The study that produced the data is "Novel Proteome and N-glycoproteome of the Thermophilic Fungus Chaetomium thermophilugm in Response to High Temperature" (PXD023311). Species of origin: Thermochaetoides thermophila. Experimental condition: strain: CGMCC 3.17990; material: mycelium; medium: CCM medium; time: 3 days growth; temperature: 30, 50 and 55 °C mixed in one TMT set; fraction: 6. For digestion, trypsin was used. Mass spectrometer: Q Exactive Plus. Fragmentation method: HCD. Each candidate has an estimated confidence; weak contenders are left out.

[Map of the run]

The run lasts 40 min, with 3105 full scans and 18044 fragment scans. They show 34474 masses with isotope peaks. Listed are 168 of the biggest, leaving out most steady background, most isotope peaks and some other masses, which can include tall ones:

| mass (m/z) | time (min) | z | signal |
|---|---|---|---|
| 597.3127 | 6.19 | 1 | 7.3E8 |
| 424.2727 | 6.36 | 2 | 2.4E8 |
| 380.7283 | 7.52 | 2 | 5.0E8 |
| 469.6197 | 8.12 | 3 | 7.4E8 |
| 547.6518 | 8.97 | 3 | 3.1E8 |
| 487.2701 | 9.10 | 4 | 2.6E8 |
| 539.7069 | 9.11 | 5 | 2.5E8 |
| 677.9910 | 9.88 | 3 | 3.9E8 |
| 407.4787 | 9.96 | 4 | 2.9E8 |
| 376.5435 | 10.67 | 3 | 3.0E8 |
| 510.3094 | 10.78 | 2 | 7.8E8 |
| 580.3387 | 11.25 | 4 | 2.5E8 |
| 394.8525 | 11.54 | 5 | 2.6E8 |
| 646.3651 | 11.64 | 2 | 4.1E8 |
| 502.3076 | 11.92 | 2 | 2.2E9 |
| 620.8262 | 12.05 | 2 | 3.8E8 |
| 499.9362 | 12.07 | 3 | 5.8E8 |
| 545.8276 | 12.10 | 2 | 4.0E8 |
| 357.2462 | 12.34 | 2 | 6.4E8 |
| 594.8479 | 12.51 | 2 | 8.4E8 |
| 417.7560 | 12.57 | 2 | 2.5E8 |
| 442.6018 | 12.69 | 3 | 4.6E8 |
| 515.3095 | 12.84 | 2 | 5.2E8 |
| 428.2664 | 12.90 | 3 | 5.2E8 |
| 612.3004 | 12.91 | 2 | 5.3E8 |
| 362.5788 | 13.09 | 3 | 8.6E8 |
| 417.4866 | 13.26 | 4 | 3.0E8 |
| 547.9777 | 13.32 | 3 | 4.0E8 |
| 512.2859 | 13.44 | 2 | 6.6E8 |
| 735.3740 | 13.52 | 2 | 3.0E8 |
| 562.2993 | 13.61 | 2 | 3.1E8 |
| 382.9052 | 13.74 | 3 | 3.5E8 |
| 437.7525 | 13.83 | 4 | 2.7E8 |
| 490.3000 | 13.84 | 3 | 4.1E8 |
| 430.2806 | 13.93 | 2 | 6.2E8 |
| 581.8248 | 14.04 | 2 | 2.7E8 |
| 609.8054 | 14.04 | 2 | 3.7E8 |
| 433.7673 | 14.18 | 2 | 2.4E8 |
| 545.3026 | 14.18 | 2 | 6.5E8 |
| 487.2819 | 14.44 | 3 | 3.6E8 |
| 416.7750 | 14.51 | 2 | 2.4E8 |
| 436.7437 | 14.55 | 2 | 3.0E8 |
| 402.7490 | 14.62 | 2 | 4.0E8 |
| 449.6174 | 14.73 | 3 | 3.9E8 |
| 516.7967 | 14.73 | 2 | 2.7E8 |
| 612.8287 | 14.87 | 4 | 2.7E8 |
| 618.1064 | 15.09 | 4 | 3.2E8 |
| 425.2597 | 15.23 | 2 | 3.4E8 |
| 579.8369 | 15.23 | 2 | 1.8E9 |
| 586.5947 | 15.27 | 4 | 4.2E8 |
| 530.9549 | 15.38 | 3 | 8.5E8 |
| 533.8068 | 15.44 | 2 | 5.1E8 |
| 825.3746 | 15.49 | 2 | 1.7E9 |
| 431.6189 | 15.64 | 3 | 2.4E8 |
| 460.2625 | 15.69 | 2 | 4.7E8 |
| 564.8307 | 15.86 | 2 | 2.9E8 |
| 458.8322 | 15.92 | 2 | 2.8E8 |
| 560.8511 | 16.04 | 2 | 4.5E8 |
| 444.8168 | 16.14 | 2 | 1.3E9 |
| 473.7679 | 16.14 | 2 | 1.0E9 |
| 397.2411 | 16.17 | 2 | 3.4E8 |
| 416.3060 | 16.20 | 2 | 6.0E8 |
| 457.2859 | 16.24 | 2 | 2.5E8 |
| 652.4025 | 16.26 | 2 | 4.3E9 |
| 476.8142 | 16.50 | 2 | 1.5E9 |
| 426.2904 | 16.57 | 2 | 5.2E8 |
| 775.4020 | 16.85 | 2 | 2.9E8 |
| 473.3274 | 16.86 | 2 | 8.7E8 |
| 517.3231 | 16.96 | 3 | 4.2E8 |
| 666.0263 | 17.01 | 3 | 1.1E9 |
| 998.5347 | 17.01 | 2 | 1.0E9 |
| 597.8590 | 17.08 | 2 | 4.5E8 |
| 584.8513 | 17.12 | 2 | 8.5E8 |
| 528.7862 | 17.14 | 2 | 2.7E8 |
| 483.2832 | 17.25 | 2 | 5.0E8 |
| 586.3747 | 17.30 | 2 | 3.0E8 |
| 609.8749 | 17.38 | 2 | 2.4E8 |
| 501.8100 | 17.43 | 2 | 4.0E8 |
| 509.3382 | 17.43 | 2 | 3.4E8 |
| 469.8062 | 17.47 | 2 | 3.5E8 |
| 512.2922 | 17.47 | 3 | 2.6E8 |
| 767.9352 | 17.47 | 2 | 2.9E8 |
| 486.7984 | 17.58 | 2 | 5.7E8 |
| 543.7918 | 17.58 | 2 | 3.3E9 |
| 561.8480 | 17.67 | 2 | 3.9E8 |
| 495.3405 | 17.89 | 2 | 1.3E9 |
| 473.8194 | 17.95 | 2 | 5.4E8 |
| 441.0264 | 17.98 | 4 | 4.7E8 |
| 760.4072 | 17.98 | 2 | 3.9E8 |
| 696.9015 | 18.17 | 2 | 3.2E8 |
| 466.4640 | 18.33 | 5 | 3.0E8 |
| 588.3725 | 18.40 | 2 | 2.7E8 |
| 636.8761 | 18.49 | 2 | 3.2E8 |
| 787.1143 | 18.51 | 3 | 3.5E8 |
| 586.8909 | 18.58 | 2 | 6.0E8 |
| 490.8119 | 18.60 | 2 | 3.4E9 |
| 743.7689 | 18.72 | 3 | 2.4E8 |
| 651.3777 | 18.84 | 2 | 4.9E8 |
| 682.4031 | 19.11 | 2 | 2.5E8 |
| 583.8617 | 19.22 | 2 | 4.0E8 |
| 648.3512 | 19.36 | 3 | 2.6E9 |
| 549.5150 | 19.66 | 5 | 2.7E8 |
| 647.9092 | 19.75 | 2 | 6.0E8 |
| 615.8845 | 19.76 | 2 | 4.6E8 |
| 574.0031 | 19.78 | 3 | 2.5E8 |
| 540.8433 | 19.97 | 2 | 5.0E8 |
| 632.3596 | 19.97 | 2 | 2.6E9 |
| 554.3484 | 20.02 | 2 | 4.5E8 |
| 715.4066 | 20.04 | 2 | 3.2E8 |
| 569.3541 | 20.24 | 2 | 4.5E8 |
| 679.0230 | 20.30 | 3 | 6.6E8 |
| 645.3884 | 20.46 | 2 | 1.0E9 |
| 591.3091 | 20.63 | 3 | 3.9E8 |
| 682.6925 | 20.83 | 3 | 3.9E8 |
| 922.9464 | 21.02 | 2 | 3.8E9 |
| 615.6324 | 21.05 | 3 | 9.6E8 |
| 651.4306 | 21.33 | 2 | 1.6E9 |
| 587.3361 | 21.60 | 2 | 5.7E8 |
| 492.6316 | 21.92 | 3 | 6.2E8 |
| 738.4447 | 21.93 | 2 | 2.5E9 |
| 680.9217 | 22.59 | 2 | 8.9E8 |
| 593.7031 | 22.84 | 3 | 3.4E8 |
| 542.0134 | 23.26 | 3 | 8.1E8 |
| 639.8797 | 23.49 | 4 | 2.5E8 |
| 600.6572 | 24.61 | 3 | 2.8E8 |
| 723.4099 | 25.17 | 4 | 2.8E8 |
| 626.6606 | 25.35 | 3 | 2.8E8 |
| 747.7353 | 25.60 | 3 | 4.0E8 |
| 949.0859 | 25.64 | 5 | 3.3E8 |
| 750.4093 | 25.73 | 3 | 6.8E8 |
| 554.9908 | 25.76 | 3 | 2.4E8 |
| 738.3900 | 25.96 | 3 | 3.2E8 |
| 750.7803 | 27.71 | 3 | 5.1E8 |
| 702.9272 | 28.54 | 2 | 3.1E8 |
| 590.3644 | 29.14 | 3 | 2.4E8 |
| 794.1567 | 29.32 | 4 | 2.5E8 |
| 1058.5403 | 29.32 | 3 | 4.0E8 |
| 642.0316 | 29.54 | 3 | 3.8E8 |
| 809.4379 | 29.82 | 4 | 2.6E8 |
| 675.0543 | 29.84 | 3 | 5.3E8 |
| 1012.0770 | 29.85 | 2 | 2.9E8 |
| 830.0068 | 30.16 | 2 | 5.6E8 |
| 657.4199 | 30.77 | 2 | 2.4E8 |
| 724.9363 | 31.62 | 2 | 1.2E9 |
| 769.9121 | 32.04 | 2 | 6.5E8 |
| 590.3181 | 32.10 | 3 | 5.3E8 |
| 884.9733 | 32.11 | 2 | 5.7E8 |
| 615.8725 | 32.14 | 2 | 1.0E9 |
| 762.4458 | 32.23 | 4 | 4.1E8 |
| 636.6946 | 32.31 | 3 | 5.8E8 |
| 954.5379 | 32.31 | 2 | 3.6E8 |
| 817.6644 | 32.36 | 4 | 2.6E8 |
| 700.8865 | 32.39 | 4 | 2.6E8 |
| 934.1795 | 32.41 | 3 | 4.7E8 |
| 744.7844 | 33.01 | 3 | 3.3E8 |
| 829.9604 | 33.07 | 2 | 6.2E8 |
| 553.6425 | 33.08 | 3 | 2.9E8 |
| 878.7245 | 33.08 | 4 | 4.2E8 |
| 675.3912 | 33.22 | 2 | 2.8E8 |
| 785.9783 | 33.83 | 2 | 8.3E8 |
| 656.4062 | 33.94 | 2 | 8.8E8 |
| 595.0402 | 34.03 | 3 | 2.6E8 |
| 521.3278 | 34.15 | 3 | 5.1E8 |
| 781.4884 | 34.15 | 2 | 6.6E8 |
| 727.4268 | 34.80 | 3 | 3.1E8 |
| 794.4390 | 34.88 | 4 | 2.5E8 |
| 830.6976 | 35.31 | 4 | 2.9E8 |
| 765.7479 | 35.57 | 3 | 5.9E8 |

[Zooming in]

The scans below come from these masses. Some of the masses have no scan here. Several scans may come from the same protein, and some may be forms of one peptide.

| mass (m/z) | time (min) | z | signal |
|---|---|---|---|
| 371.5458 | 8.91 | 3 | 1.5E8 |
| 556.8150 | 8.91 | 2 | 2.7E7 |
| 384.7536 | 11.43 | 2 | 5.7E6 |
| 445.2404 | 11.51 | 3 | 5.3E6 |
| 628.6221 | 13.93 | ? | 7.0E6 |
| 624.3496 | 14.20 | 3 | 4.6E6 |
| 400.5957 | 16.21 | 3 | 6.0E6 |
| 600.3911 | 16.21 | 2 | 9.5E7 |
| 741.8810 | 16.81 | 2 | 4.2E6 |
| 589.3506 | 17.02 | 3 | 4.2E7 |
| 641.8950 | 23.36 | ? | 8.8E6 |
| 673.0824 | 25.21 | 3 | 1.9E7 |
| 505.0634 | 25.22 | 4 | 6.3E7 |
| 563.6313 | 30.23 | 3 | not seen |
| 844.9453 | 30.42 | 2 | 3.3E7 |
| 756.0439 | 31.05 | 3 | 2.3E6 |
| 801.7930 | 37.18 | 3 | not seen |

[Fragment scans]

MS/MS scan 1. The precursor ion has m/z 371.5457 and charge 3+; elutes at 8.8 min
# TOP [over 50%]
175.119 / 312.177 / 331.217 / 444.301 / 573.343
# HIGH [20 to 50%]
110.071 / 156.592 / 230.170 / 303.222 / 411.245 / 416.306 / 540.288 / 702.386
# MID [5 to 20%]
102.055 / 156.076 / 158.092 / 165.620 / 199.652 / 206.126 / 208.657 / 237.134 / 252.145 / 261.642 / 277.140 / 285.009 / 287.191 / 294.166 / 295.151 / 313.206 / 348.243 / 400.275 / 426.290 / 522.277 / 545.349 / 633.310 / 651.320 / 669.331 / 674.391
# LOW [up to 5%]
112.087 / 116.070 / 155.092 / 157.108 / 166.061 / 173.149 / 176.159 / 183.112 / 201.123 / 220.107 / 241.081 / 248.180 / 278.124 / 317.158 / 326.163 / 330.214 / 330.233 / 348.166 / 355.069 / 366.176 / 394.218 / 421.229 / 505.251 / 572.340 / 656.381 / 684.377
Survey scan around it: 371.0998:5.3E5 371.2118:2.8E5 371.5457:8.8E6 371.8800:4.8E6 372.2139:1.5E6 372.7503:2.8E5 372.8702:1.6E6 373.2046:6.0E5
Marked peaks:
mz,ion
175.119,y1
312.177,y2
156.592,y2 2+
411.245,y3
206.126,y3 2+
540.288,y4
669.331,y5
331.217,b1
444.301,b2
573.343,b3
702.386,b4
157.108,y1-H2O
158.092,y1-NH3
294.166,y2-H2O
295.151,y2-NH3
394.218,y3-NH3
522.277,y4-H2O
261.642,y4-H2O 2+
651.320,y5-H2O
326.163,y5-H2O 2+
426.290,b2-H2O
684.377,b4-H2O
303.222,a1
416.306,a2
545.349,a3
674.391,a4
237.134,int. VH
348.166,int. EVH-H2O
366.176,int. EVH
102.055,immonium E
110.071,immonium H
112.087,immonium R-NH3
230.170,cleaved tag
Match: [TMT6plex]-TIEEVHR [99%]
Protein: Saccharopine dehydrogenase [NADP(+), L-glutamate-forming] (CTHT_0065790, G0SGC1, Chaetomium thermophilum)

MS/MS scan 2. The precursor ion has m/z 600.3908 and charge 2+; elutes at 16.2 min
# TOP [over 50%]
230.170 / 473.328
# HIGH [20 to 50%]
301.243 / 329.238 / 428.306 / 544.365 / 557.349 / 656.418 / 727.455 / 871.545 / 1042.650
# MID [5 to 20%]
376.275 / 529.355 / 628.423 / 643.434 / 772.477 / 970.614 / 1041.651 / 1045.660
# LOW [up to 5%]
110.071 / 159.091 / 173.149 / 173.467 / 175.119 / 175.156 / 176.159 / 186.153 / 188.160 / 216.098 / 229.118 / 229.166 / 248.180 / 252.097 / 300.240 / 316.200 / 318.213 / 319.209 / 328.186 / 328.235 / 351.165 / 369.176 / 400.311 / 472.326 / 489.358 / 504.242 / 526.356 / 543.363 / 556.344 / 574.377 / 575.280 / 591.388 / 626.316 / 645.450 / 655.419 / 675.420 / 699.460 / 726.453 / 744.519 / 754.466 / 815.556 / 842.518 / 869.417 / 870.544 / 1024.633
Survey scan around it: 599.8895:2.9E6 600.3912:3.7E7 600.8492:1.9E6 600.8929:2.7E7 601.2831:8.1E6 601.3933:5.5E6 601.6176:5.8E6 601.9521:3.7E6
Marked peaks:
mz,ion
376.275,y1
473.328,y2
544.365,y3
643.434,y4
772.477,y5
871.545,y6
329.238,b1
428.306,b2
557.349,b3
656.418,b4
727.455,b5
526.356,y3-H2O
754.466,y5-H2O
301.243,a1
400.311,a2
529.355,a3
628.423,a4
699.460,a5
591.388,parent-H2O 2+
229.118,int. VE
328.186,int. VEV
230.170,cleaved tag
Match: [TMT6plex]-VVEVAPK[TMT6plex] [99%]
Protein: Saccharopine dehydrogenase [NADP(+), L-glutamate-forming] (CTHT_0065790, G0SGC1, Chaetomium thermophilum)

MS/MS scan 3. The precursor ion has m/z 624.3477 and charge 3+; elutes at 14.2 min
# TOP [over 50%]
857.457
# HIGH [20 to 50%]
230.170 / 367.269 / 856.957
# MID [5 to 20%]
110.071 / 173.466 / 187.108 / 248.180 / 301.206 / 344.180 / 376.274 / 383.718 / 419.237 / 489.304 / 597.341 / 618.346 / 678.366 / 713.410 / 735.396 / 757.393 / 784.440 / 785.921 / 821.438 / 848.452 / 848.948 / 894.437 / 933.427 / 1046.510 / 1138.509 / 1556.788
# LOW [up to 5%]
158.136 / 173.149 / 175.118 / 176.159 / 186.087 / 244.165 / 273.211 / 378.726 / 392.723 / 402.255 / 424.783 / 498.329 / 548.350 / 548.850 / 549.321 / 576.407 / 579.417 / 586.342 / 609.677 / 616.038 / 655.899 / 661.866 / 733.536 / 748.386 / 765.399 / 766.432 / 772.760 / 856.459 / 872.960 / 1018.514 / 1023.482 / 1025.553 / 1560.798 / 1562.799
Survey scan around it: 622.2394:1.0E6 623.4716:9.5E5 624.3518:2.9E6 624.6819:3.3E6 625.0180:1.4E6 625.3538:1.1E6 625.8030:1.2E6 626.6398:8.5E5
Marked peaks:
mz,ion
376.274,y1
733.536,y2
367.269,y2 2+
424.783,y3 2+
489.304,y4 2+
597.341,y6 2+
661.866,y7 2+
735.396,y8 2+
785.921,y9 2+
301.206,b1
402.255,b2
549.321,b3
678.366,b4
765.399,b5
894.437,b6
1023.482,b7
1138.509,b8
748.386,b9 2+
273.211,a1
618.346,parent-H2O 3+
230.170,cleaved tag
Match: [TMT6plex]-ATFESEEDK[TMT6plex]K[TMT6plex] [99%]
Protein: Saccharopine dehydrogenase [NADP(+), L-glutamate-forming] (CTHT_0065790, G0SGC1, Chaetomium thermophilum)

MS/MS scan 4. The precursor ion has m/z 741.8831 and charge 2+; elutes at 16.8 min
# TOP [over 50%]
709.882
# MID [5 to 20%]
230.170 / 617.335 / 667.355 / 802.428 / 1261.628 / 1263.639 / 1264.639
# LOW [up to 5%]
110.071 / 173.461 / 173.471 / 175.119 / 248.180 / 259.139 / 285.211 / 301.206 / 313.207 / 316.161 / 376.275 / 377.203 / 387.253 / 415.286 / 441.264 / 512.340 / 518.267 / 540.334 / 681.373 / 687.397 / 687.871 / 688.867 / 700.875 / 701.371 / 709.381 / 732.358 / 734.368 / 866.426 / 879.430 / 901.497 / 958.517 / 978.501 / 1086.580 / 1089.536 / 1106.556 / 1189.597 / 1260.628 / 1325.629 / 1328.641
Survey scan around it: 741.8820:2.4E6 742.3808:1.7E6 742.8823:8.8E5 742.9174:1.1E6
Marked peaks:
mz,ion
175.119,y1
518.267,y5
617.335,y6
732.358,y7
879.430,y8
978.501,y9
1106.556,y10
377.203,b1
866.426,b5
259.139,y2-NH3
316.161,y3-NH3
1089.536,y10-NH3
441.264,b2-CH4SO
540.334,b3-CH4SO
687.397,b4-CH4SO
734.368,b4-NH3
802.428,b5-CH4SO
901.497,b6-CH4SO
958.517,b7-CH4SO
1086.580,b8-CH4SO
709.882,parent-CH4SO 2+
230.170,cleaved tag
Match: [TMT6plex]-M[Oxidation]QVFDVGQGTR [99%]
Protein: U3 small nucleolar RNA-associated protein 15 C-terminal domain-containing protein (CTHT_0063870, G0SEI5, Chaetomium thermophilum)

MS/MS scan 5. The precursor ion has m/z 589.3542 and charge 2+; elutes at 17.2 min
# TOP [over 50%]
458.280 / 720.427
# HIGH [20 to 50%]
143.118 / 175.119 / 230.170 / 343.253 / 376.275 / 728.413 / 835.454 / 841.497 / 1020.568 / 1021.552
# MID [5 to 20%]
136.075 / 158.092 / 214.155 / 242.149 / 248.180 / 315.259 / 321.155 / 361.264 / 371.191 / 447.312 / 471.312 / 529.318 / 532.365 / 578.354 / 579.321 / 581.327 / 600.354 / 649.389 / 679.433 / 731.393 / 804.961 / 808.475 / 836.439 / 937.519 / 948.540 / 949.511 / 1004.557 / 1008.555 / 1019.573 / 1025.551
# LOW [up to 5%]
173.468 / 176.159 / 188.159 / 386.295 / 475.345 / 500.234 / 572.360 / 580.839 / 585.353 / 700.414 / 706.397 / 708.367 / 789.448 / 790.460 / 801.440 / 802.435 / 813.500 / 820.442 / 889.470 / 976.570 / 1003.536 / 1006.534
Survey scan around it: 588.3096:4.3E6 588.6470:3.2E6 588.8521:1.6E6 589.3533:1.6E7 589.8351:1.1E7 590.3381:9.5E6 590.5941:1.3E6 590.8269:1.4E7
Marked peaks:
mz,ion
376.275,y1
447.312,y2
578.354,y3
649.389,y4
720.427,y5
458.280,b2
529.318,b3
600.354,b4
731.393,b5
802.435,b6
572.360,a4
580.839,parent-NH3 2+
230.170,cleaved tag
Match: [TMT6plex]-VEAAMAK[TMT6plex] [95%]
Protein: U3 small nucleolar RNA-associated protein 15 C-terminal domain-containing protein (CTHT_0063870, G0SEI5, Chaetomium thermophilum)

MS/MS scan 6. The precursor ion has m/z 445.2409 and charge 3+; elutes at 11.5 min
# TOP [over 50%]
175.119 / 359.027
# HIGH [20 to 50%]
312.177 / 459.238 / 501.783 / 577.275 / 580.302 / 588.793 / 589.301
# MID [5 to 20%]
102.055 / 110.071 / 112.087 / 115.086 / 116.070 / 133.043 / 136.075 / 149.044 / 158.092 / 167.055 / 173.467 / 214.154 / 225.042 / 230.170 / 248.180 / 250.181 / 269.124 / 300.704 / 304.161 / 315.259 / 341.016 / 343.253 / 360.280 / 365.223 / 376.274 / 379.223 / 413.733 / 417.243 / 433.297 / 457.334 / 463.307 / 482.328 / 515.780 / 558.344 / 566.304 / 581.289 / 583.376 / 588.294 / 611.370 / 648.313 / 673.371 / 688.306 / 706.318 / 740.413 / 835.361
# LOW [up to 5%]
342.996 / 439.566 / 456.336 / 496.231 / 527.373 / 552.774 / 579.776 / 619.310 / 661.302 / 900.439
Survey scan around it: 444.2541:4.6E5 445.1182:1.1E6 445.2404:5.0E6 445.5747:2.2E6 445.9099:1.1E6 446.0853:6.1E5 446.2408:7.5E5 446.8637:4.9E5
Marked peaks:
mz,ion
175.119,y1
304.161,y2
417.243,y3
577.275,y4
706.318,y5
835.361,y6
496.231,y7 2+
343.253,b1
250.181,b2 2+
379.223,b4 2+
459.238,b5 2+
515.780,b6 2+
580.302,b7 2+
158.092,y1-NH3
688.306,y5-H2O
482.328,b2-NH3
611.370,b3-NH3
740.413,b4-NH3
900.439,b5-NH3
315.259,a1
439.566,parent-NH3 3+
102.055,immonium E
112.087,immonium R-NH3
133.043,immonium C(cam)
230.170,cleaved tag
Match: [TMT6plex]-LREEC[Carbamidomethyl]LER [99%]
Protein: Putative RNA splicing factor (CTHT_0010050, G0S0H6, Chaetomium thermophilum)

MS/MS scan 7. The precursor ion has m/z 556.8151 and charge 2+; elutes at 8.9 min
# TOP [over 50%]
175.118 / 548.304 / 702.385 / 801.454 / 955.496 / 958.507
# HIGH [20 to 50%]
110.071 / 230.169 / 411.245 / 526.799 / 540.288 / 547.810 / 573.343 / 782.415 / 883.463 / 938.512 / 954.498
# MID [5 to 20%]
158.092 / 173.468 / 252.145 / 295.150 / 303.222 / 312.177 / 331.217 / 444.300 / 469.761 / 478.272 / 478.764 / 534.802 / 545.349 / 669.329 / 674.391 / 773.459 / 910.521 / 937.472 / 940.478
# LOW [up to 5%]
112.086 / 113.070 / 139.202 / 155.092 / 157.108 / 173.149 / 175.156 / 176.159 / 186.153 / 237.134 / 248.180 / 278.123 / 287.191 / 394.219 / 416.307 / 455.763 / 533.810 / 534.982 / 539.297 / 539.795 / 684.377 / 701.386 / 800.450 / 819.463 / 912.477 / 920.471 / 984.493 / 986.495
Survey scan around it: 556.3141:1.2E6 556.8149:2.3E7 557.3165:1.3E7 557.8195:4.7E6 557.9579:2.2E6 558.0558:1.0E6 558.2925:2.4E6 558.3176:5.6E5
The same neutral mass as scan 1, at another charge and at about the same time. Recurring here: that scan's b2, b3, b4, y1, y2, y3, y4 and y5.
Marked peaks:
mz,ion
175.118,y1
312.177,y2
411.245,y3
540.288,y4
669.329,y5
782.415,y6
331.217,b1
444.300,b2
573.343,b3
702.385,b4
801.454,b5
938.512,b6
469.761,b6 2+
157.108,y1-H2O
158.092,y1-NH3
295.150,y2-NH3
394.219,y3-NH3
684.377,b4-H2O
303.222,a1
416.307,a2
545.349,a3
674.391,a4
773.459,a5
910.521,a6
547.810,parent-H2O 2+
548.304,parent-NH3 2+
237.134,int. VH
110.071,immonium H
112.086,immonium R-NH3
230.169,cleaved tag
Match: [TMT6plex]-TIEEVHR [99%]
Protein: Saccharopine dehydrogenase [NADP(+), L-glutamate-forming] (CTHT_0065790, G0SGC1, Chaetomium thermophilum)

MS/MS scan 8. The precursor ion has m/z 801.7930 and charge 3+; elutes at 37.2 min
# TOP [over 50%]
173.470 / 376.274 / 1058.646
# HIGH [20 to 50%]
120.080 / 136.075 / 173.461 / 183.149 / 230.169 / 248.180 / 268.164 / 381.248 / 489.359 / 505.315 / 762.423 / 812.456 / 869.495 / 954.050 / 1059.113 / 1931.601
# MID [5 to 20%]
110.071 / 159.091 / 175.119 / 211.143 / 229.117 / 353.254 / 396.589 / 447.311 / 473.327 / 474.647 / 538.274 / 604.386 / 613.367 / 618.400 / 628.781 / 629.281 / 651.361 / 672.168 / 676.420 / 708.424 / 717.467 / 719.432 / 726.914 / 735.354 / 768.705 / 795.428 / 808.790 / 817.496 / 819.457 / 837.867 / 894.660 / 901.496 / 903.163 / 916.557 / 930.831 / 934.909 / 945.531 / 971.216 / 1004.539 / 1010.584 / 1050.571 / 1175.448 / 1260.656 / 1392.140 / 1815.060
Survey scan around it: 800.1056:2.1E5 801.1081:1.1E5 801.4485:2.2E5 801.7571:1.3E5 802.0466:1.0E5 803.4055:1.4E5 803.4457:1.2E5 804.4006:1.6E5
Marked peaks:
mz,ion
376.274,y1
489.359,y2
618.400,y3
717.467,y4
1058.646,y7
812.456,y13 2+
954.050,y16 2+
1010.584,y17 2+
1059.113,y18 2+
945.531,y16-NH3 2+
268.164,int. PLG
381.248,int. LPLG
110.071,immonium H
230.169,cleaved tag
Match: [Acetyl]-MLPLGLLTAAQGHPMLVELK[TMT6plex] [90%]
Protein: Sm domain-containing protein (CTHT_0032950, G0S5H2, Chaetomium thermophilum)

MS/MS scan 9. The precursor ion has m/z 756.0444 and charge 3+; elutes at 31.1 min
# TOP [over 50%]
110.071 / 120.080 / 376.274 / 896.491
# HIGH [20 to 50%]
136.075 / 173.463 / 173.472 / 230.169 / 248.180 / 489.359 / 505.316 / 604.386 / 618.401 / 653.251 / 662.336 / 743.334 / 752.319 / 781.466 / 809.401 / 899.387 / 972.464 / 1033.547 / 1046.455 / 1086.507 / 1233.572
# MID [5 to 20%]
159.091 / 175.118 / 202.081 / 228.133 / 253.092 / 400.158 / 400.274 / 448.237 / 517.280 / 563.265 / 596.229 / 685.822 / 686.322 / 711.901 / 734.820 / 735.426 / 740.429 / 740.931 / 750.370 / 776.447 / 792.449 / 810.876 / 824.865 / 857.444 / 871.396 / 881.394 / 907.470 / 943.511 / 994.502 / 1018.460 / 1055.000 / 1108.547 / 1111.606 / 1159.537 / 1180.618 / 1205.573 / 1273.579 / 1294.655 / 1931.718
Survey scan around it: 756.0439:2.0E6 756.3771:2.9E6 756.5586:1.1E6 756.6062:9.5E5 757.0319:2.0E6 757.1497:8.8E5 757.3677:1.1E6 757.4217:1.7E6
Marked peaks:
mz,ion
376.274,y1
505.316,y2
618.401,y3
781.466,y4
896.491,y5
1033.547,y6
517.280,y6 2+
1180.618,y7
1294.655,y8
448.237,b1
563.265,b2
662.336,b3
809.401,b4
972.464,b5
1086.507,b6
1233.572,b7
685.822,b8 2+
743.334,b9 2+
824.865,b10 2+
734.820,b9-NH3 2+
1205.573,a7
750.370,parent-NH3 3+
253.092,int. HD
400.158,int. FHD
110.071,immonium H
120.080,immonium F
136.075,immonium Y
159.091,immonium W
230.169,cleaved tag
686.322,b8 2+ M+1
Match: [TMT6plex]-W[Dioxidation]DVFYNFHDYLEK[TMT6plex] [90%]
Protein: Peptidase M20 dimerisation domain-containing protein (CTHT_0031810, G0S4V5, Chaetomium thermophilum)

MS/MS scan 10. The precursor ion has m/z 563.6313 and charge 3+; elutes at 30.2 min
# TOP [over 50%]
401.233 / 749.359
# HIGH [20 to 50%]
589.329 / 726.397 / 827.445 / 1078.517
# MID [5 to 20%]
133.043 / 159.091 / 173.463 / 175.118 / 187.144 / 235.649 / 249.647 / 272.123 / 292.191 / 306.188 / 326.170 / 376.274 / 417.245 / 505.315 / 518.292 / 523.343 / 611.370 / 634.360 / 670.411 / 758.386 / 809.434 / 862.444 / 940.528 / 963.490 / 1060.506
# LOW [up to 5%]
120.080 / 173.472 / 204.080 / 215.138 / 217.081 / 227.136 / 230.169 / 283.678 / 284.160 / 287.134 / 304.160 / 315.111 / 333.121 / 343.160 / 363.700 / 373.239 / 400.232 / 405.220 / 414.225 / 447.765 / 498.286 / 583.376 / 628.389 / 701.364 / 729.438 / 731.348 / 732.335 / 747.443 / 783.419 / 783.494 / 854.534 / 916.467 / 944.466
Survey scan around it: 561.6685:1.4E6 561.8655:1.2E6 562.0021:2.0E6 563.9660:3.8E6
Marked peaks:
mz,ion
175.118,y1
304.160,y2
417.245,y3
518.292,y4
589.329,y5
749.359,y6
862.444,y7
963.490,y8
1078.517,y9
401.233,b2
498.286,b3
611.370,b4
726.397,b5
827.445,b6
940.528,b7
287.134,y2-NH3
731.348,y6-H2O
732.335,y6-NH3
1060.506,y9-H2O
809.434,b6-H2O
373.239,a2
583.376,a4
187.144,int. TL-CO
215.138,int. TL
217.081,int. DT
315.111,int. C[Carbamidomethyl]AT-H2O
326.170,int. PLD
333.121,int. C[Carbamidomethyl]AT
133.043,immonium C(cam)
230.169,cleaved tag
Match: [TMT6plex]-GNPLDTLC[Carbamidomethyl]ATLER [99%]
Protein: Saccharopine dehydrogenase [NADP(+), L-glutamate-forming] (CTHT_0065790, G0SGC1, Chaetomium thermophilum)

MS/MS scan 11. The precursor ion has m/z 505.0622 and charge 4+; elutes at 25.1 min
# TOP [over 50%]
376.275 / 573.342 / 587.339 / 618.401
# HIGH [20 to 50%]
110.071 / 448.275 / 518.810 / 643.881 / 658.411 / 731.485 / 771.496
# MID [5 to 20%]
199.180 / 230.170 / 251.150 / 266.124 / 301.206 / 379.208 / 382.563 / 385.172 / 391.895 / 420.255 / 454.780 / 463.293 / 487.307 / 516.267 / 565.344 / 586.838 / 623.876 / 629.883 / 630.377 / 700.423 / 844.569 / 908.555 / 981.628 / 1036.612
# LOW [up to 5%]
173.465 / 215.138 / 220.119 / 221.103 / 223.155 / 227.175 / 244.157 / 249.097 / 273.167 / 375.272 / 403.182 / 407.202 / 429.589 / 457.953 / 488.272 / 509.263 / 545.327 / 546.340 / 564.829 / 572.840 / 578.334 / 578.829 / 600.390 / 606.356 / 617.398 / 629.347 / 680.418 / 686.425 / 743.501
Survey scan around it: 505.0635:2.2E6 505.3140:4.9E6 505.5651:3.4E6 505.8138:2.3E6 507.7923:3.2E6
Marked peaks:
mz,ion
376.275,y1
618.401,y3
731.485,y4
844.569,y5
981.628,y6
623.876,y8 2+
680.418,y9 2+
301.206,b1
448.275,b2
545.327,b3
658.411,b4
771.496,b5
908.555,b6
454.780,b6 2+
1036.612,b7
518.810,b7 2+
587.339,b8 2+
391.895,b8 3+
643.881,b9 2+
429.589,b9 3+
700.423,b10 2+
487.307,y2-H2O
244.157,y2-H2O 2+
600.390,y3-H2O
546.340,y7-H2O 2+
578.334,b8-H2O 2+
578.829,b8-NH3 2+
743.501,a5
199.180,int. LI-CO
223.155,int. IH-CO
227.175,int. LI
251.150,int. IH
266.124,int. HQ
379.208,int. IHQ
403.182,int. HQH
516.267,int. IHQH
110.071,immonium H
230.170,cleaved tag
Match: [TMT6plex]-AFPLIHQHLLLEK[TMT6plex] [99%]
Protein: Peptidase M20 dimerisation domain-containing protein (CTHT_0031810, G0S4V5, Chaetomium thermophilum)

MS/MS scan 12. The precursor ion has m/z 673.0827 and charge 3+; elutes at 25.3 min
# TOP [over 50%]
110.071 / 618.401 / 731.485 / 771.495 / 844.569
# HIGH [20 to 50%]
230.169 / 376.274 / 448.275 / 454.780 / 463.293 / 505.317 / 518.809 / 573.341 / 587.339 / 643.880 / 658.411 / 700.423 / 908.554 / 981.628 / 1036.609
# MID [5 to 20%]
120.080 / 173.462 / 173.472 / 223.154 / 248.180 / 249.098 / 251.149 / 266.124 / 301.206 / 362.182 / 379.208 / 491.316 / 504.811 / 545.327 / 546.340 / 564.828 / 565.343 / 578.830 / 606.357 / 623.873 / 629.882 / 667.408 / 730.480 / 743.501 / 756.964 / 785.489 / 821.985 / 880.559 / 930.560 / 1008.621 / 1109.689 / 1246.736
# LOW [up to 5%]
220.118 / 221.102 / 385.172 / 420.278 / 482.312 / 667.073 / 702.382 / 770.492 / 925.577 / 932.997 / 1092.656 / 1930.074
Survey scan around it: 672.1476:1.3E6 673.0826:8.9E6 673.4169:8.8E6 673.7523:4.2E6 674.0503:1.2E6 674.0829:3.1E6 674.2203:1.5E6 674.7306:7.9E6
Same neutral mass as scan 11, in a different charge state and at about the same time. The peaks in common include scan 11's b9 2+, b10 2+, y1, y3, y4, y5, y6 and y8 2+.
Marked peaks:
mz,ion
376.274,y1
505.317,y2
618.401,y3
731.485,y4
844.569,y5
981.628,y6
491.316,y6 2+
1109.689,y7
1246.736,y8
623.873,y8 2+
785.489,y11 2+
301.206,b1
448.275,b2
545.327,b3
658.411,b4
771.495,b5
908.554,b6
454.780,b6 2+
1036.609,b7
518.809,b7 2+
587.339,b8 2+
643.880,b9 2+
700.423,b10 2+
756.964,b11 2+
482.312,y6-H2O 2+
1092.656,y7-NH3
546.340,y7-H2O 2+
578.830,b8-NH3 2+
420.278,a2
743.501,a5
880.559,a6
1008.621,a7
667.073,parent-H2O 3+
667.408,parent-NH3 3+
223.154,int. IH-CO
251.149,int. IH
266.124,int. HQ
379.208,int. IHQ
110.071,immonium H
120.080,immonium F
230.169,cleaved tag
Match: [TMT6plex]-AFPLIHQHLLLEK[TMT6plex] [99%]
Protein: Peptidase M20 dimerisation domain-containing protein (CTHT_0031810, G0S4V5, Chaetomium thermophilum)

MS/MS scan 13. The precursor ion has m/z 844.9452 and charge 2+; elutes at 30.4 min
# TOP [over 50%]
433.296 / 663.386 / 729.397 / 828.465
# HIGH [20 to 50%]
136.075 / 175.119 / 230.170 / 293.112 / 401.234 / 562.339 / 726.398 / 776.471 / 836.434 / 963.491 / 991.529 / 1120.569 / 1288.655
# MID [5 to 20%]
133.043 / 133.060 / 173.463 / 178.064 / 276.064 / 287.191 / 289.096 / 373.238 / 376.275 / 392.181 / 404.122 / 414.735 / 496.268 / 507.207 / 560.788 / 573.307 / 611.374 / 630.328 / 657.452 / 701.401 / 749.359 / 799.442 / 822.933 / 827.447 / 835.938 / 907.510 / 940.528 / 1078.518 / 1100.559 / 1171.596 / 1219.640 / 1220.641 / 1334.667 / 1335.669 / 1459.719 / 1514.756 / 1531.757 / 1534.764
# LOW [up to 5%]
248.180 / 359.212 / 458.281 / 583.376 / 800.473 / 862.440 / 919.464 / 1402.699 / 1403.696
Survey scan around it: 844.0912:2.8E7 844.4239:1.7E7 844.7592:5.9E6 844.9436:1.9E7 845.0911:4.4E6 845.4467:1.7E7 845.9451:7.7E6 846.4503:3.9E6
Same neutral mass as scan 10, in a different charge state and at about the same time. Recurring here: that scan's b5, b6, b7, y1, y6, y7, y8 and y9.
Marked peaks:
mz,ion
175.119,y1
749.359,y6
862.440,y7
963.491,y8
1078.518,y9
1288.655,y11
1402.699,y12
287.191,b1
401.234,b2
611.374,b4
726.398,b5
827.447,b6
940.528,b7
1100.559,b8
1171.596,b9
373.238,a2
583.376,a4
835.938,parent-H2O 2+
836.434,parent-NH3 2+
133.043,immonium C(cam)
230.170,cleaved tag
1403.696,y12 M+1
Match: [TMT6plex]-GNPLDTLC[Carbamidomethyl]ATLER [99%]
Protein: Saccharopine dehydrogenase [NADP(+), L-glutamate-forming] (CTHT_0065790, G0SGC1, Chaetomium thermophilum)
Probably mixed in: [TMT6plex]-EVDGVVYEVDC[Carbamidomethyl]QMITEGK[TMT6plex] [z=3] - y1 376.275, y2 433.296, b2 458.281, y3 562.339, b3 573.307, b4 630.328, y4 663.386, b5 729.397, y5 776.471, b6 828.465, y6 907.510, b7 991.529, b8 1120.569, b9 1219.640, b10 1334.667

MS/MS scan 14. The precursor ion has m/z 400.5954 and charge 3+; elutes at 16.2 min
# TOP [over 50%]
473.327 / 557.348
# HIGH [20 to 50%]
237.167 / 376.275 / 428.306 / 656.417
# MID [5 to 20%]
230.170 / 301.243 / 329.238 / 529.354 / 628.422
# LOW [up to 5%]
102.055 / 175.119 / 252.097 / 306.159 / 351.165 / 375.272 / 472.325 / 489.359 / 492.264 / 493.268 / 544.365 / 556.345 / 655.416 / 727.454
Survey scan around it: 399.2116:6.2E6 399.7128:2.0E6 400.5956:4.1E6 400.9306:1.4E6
The same neutral mass as scan 2, in a different charge state and at about the same time. The peaks in common include that scan's b1, b2, b3, b4, b5, y1, y2 and y3.
Marked peaks:
mz,ion
376.275,y1
473.327,y2
237.167,y2 2+
544.365,y3
329.238,b1
428.306,b2
557.348,b3
656.417,b4
727.454,b5
301.243,a1
529.354,a3
628.422,a4
102.055,immonium E
230.170,cleaved tag
Match: [TMT6plex]-VVEVAPK[TMT6plex] [99%]
Protein: Saccharopine dehydrogenase [NADP(+), L-glutamate-forming] (CTHT_0065790, G0SGC1, Chaetomium thermophilum)

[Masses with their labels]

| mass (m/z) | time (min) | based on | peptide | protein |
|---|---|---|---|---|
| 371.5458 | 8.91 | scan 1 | [TMT6plex]-TIEEVHR | Saccharopine dehydrogenase [NADP(+), L-glutamate-forming] (G0SGC1) |
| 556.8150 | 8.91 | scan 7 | [TMT6plex]-TIEEVHR | Saccharopine dehydrogenase [NADP(+), L-glutamate-forming] (G0SGC1) |
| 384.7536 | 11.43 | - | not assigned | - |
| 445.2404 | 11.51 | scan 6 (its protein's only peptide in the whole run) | [TMT6plex]-LREEC[Carbamidomethyl]LER | Putative RNA splicing factor (G0S0H6) (rests on one peptide) |
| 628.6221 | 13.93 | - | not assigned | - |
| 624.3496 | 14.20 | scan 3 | [TMT6plex]-ATFESEEDK[TMT6plex]K[TMT6plex] | Saccharopine dehydrogenase [NADP(+), L-glutamate-forming] (G0SGC1) |
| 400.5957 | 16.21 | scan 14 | [TMT6plex]-VVEVAPK[TMT6plex] | Saccharopine dehydrogenase [NADP(+), L-glutamate-forming] (G0SGC1) |
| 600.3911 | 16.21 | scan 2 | [TMT6plex]-VVEVAPK[TMT6plex] | Saccharopine dehydrogenase [NADP(+), L-glutamate-forming] (G0SGC1) |
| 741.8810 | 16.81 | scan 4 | [TMT6plex]-M[Oxidation]QVFDVGQGTR | U3 small nucleolar RNA-associated protein 15 C-terminal domain-containing protein (G0SEI5) |
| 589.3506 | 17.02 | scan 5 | [TMT6plex]-VEAAMAK[TMT6plex] | U3 small nucleolar RNA-associated protein 15 C-terminal domain-containing protein (G0SEI5) |
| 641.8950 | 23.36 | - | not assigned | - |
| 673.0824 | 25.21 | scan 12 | [TMT6plex]-AFPLIHQHLLLEK[TMT6plex] | Peptidase M20 dimerisation domain-containing protein (G0S4V5) |
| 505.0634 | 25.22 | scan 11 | [TMT6plex]-AFPLIHQHLLLEK[TMT6plex] | Peptidase M20 dimerisation domain-containing protein (G0S4V5) |
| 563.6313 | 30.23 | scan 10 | [TMT6plex]-GNPLDTLC[Carbamidomethyl]ATLER | Saccharopine dehydrogenase [NADP(+), L-glutamate-forming] (G0SGC1) |
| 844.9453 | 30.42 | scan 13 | [TMT6plex]-GNPLDTLC[Carbamidomethyl]ATLER | Saccharopine dehydrogenase [NADP(+), L-glutamate-forming] (G0SGC1) |
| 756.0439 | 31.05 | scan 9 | [TMT6plex]-W[Dioxidation]DVFYNFHDYLEK[TMT6plex] | Peptidase M20 dimerisation domain-containing protein (G0S4V5) |
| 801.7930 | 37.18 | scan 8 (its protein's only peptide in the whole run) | [Acetyl]-MLPLGLLTAAQGHPMLVELK[TMT6plex] | Sm domain-containing protein (G0S5H2) (rests on one peptide) |

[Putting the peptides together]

- Scans 1, 2, 3, 7, 10, 13 and 14: 4 peptides of Saccharopine dehydrogenase [NADP(+), L-glutamate-forming] (CTHT_0065790, G0SGC1, Chaetomium thermophilum). These scans cover residues 140-146, 198-204, 307-316 and 337-349 of its 450 residues.
- Scans 4 and 5: 2 peptides of U3 small nucleolar RNA-associated protein 15 C-terminal domain-containing protein (CTHT_0063870, G0SEI5, Chaetomium thermophilum). These scans cover residues 123-133 and 363-369 of its 557 residues.
- Scans 9, 11 and 12: 2 peptides of Peptidase M20 dimerisation domain-containing protein (CTHT_0031810, G0S4V5, Chaetomium thermophilum). These scans cover residues 130-155 of its 589 residues.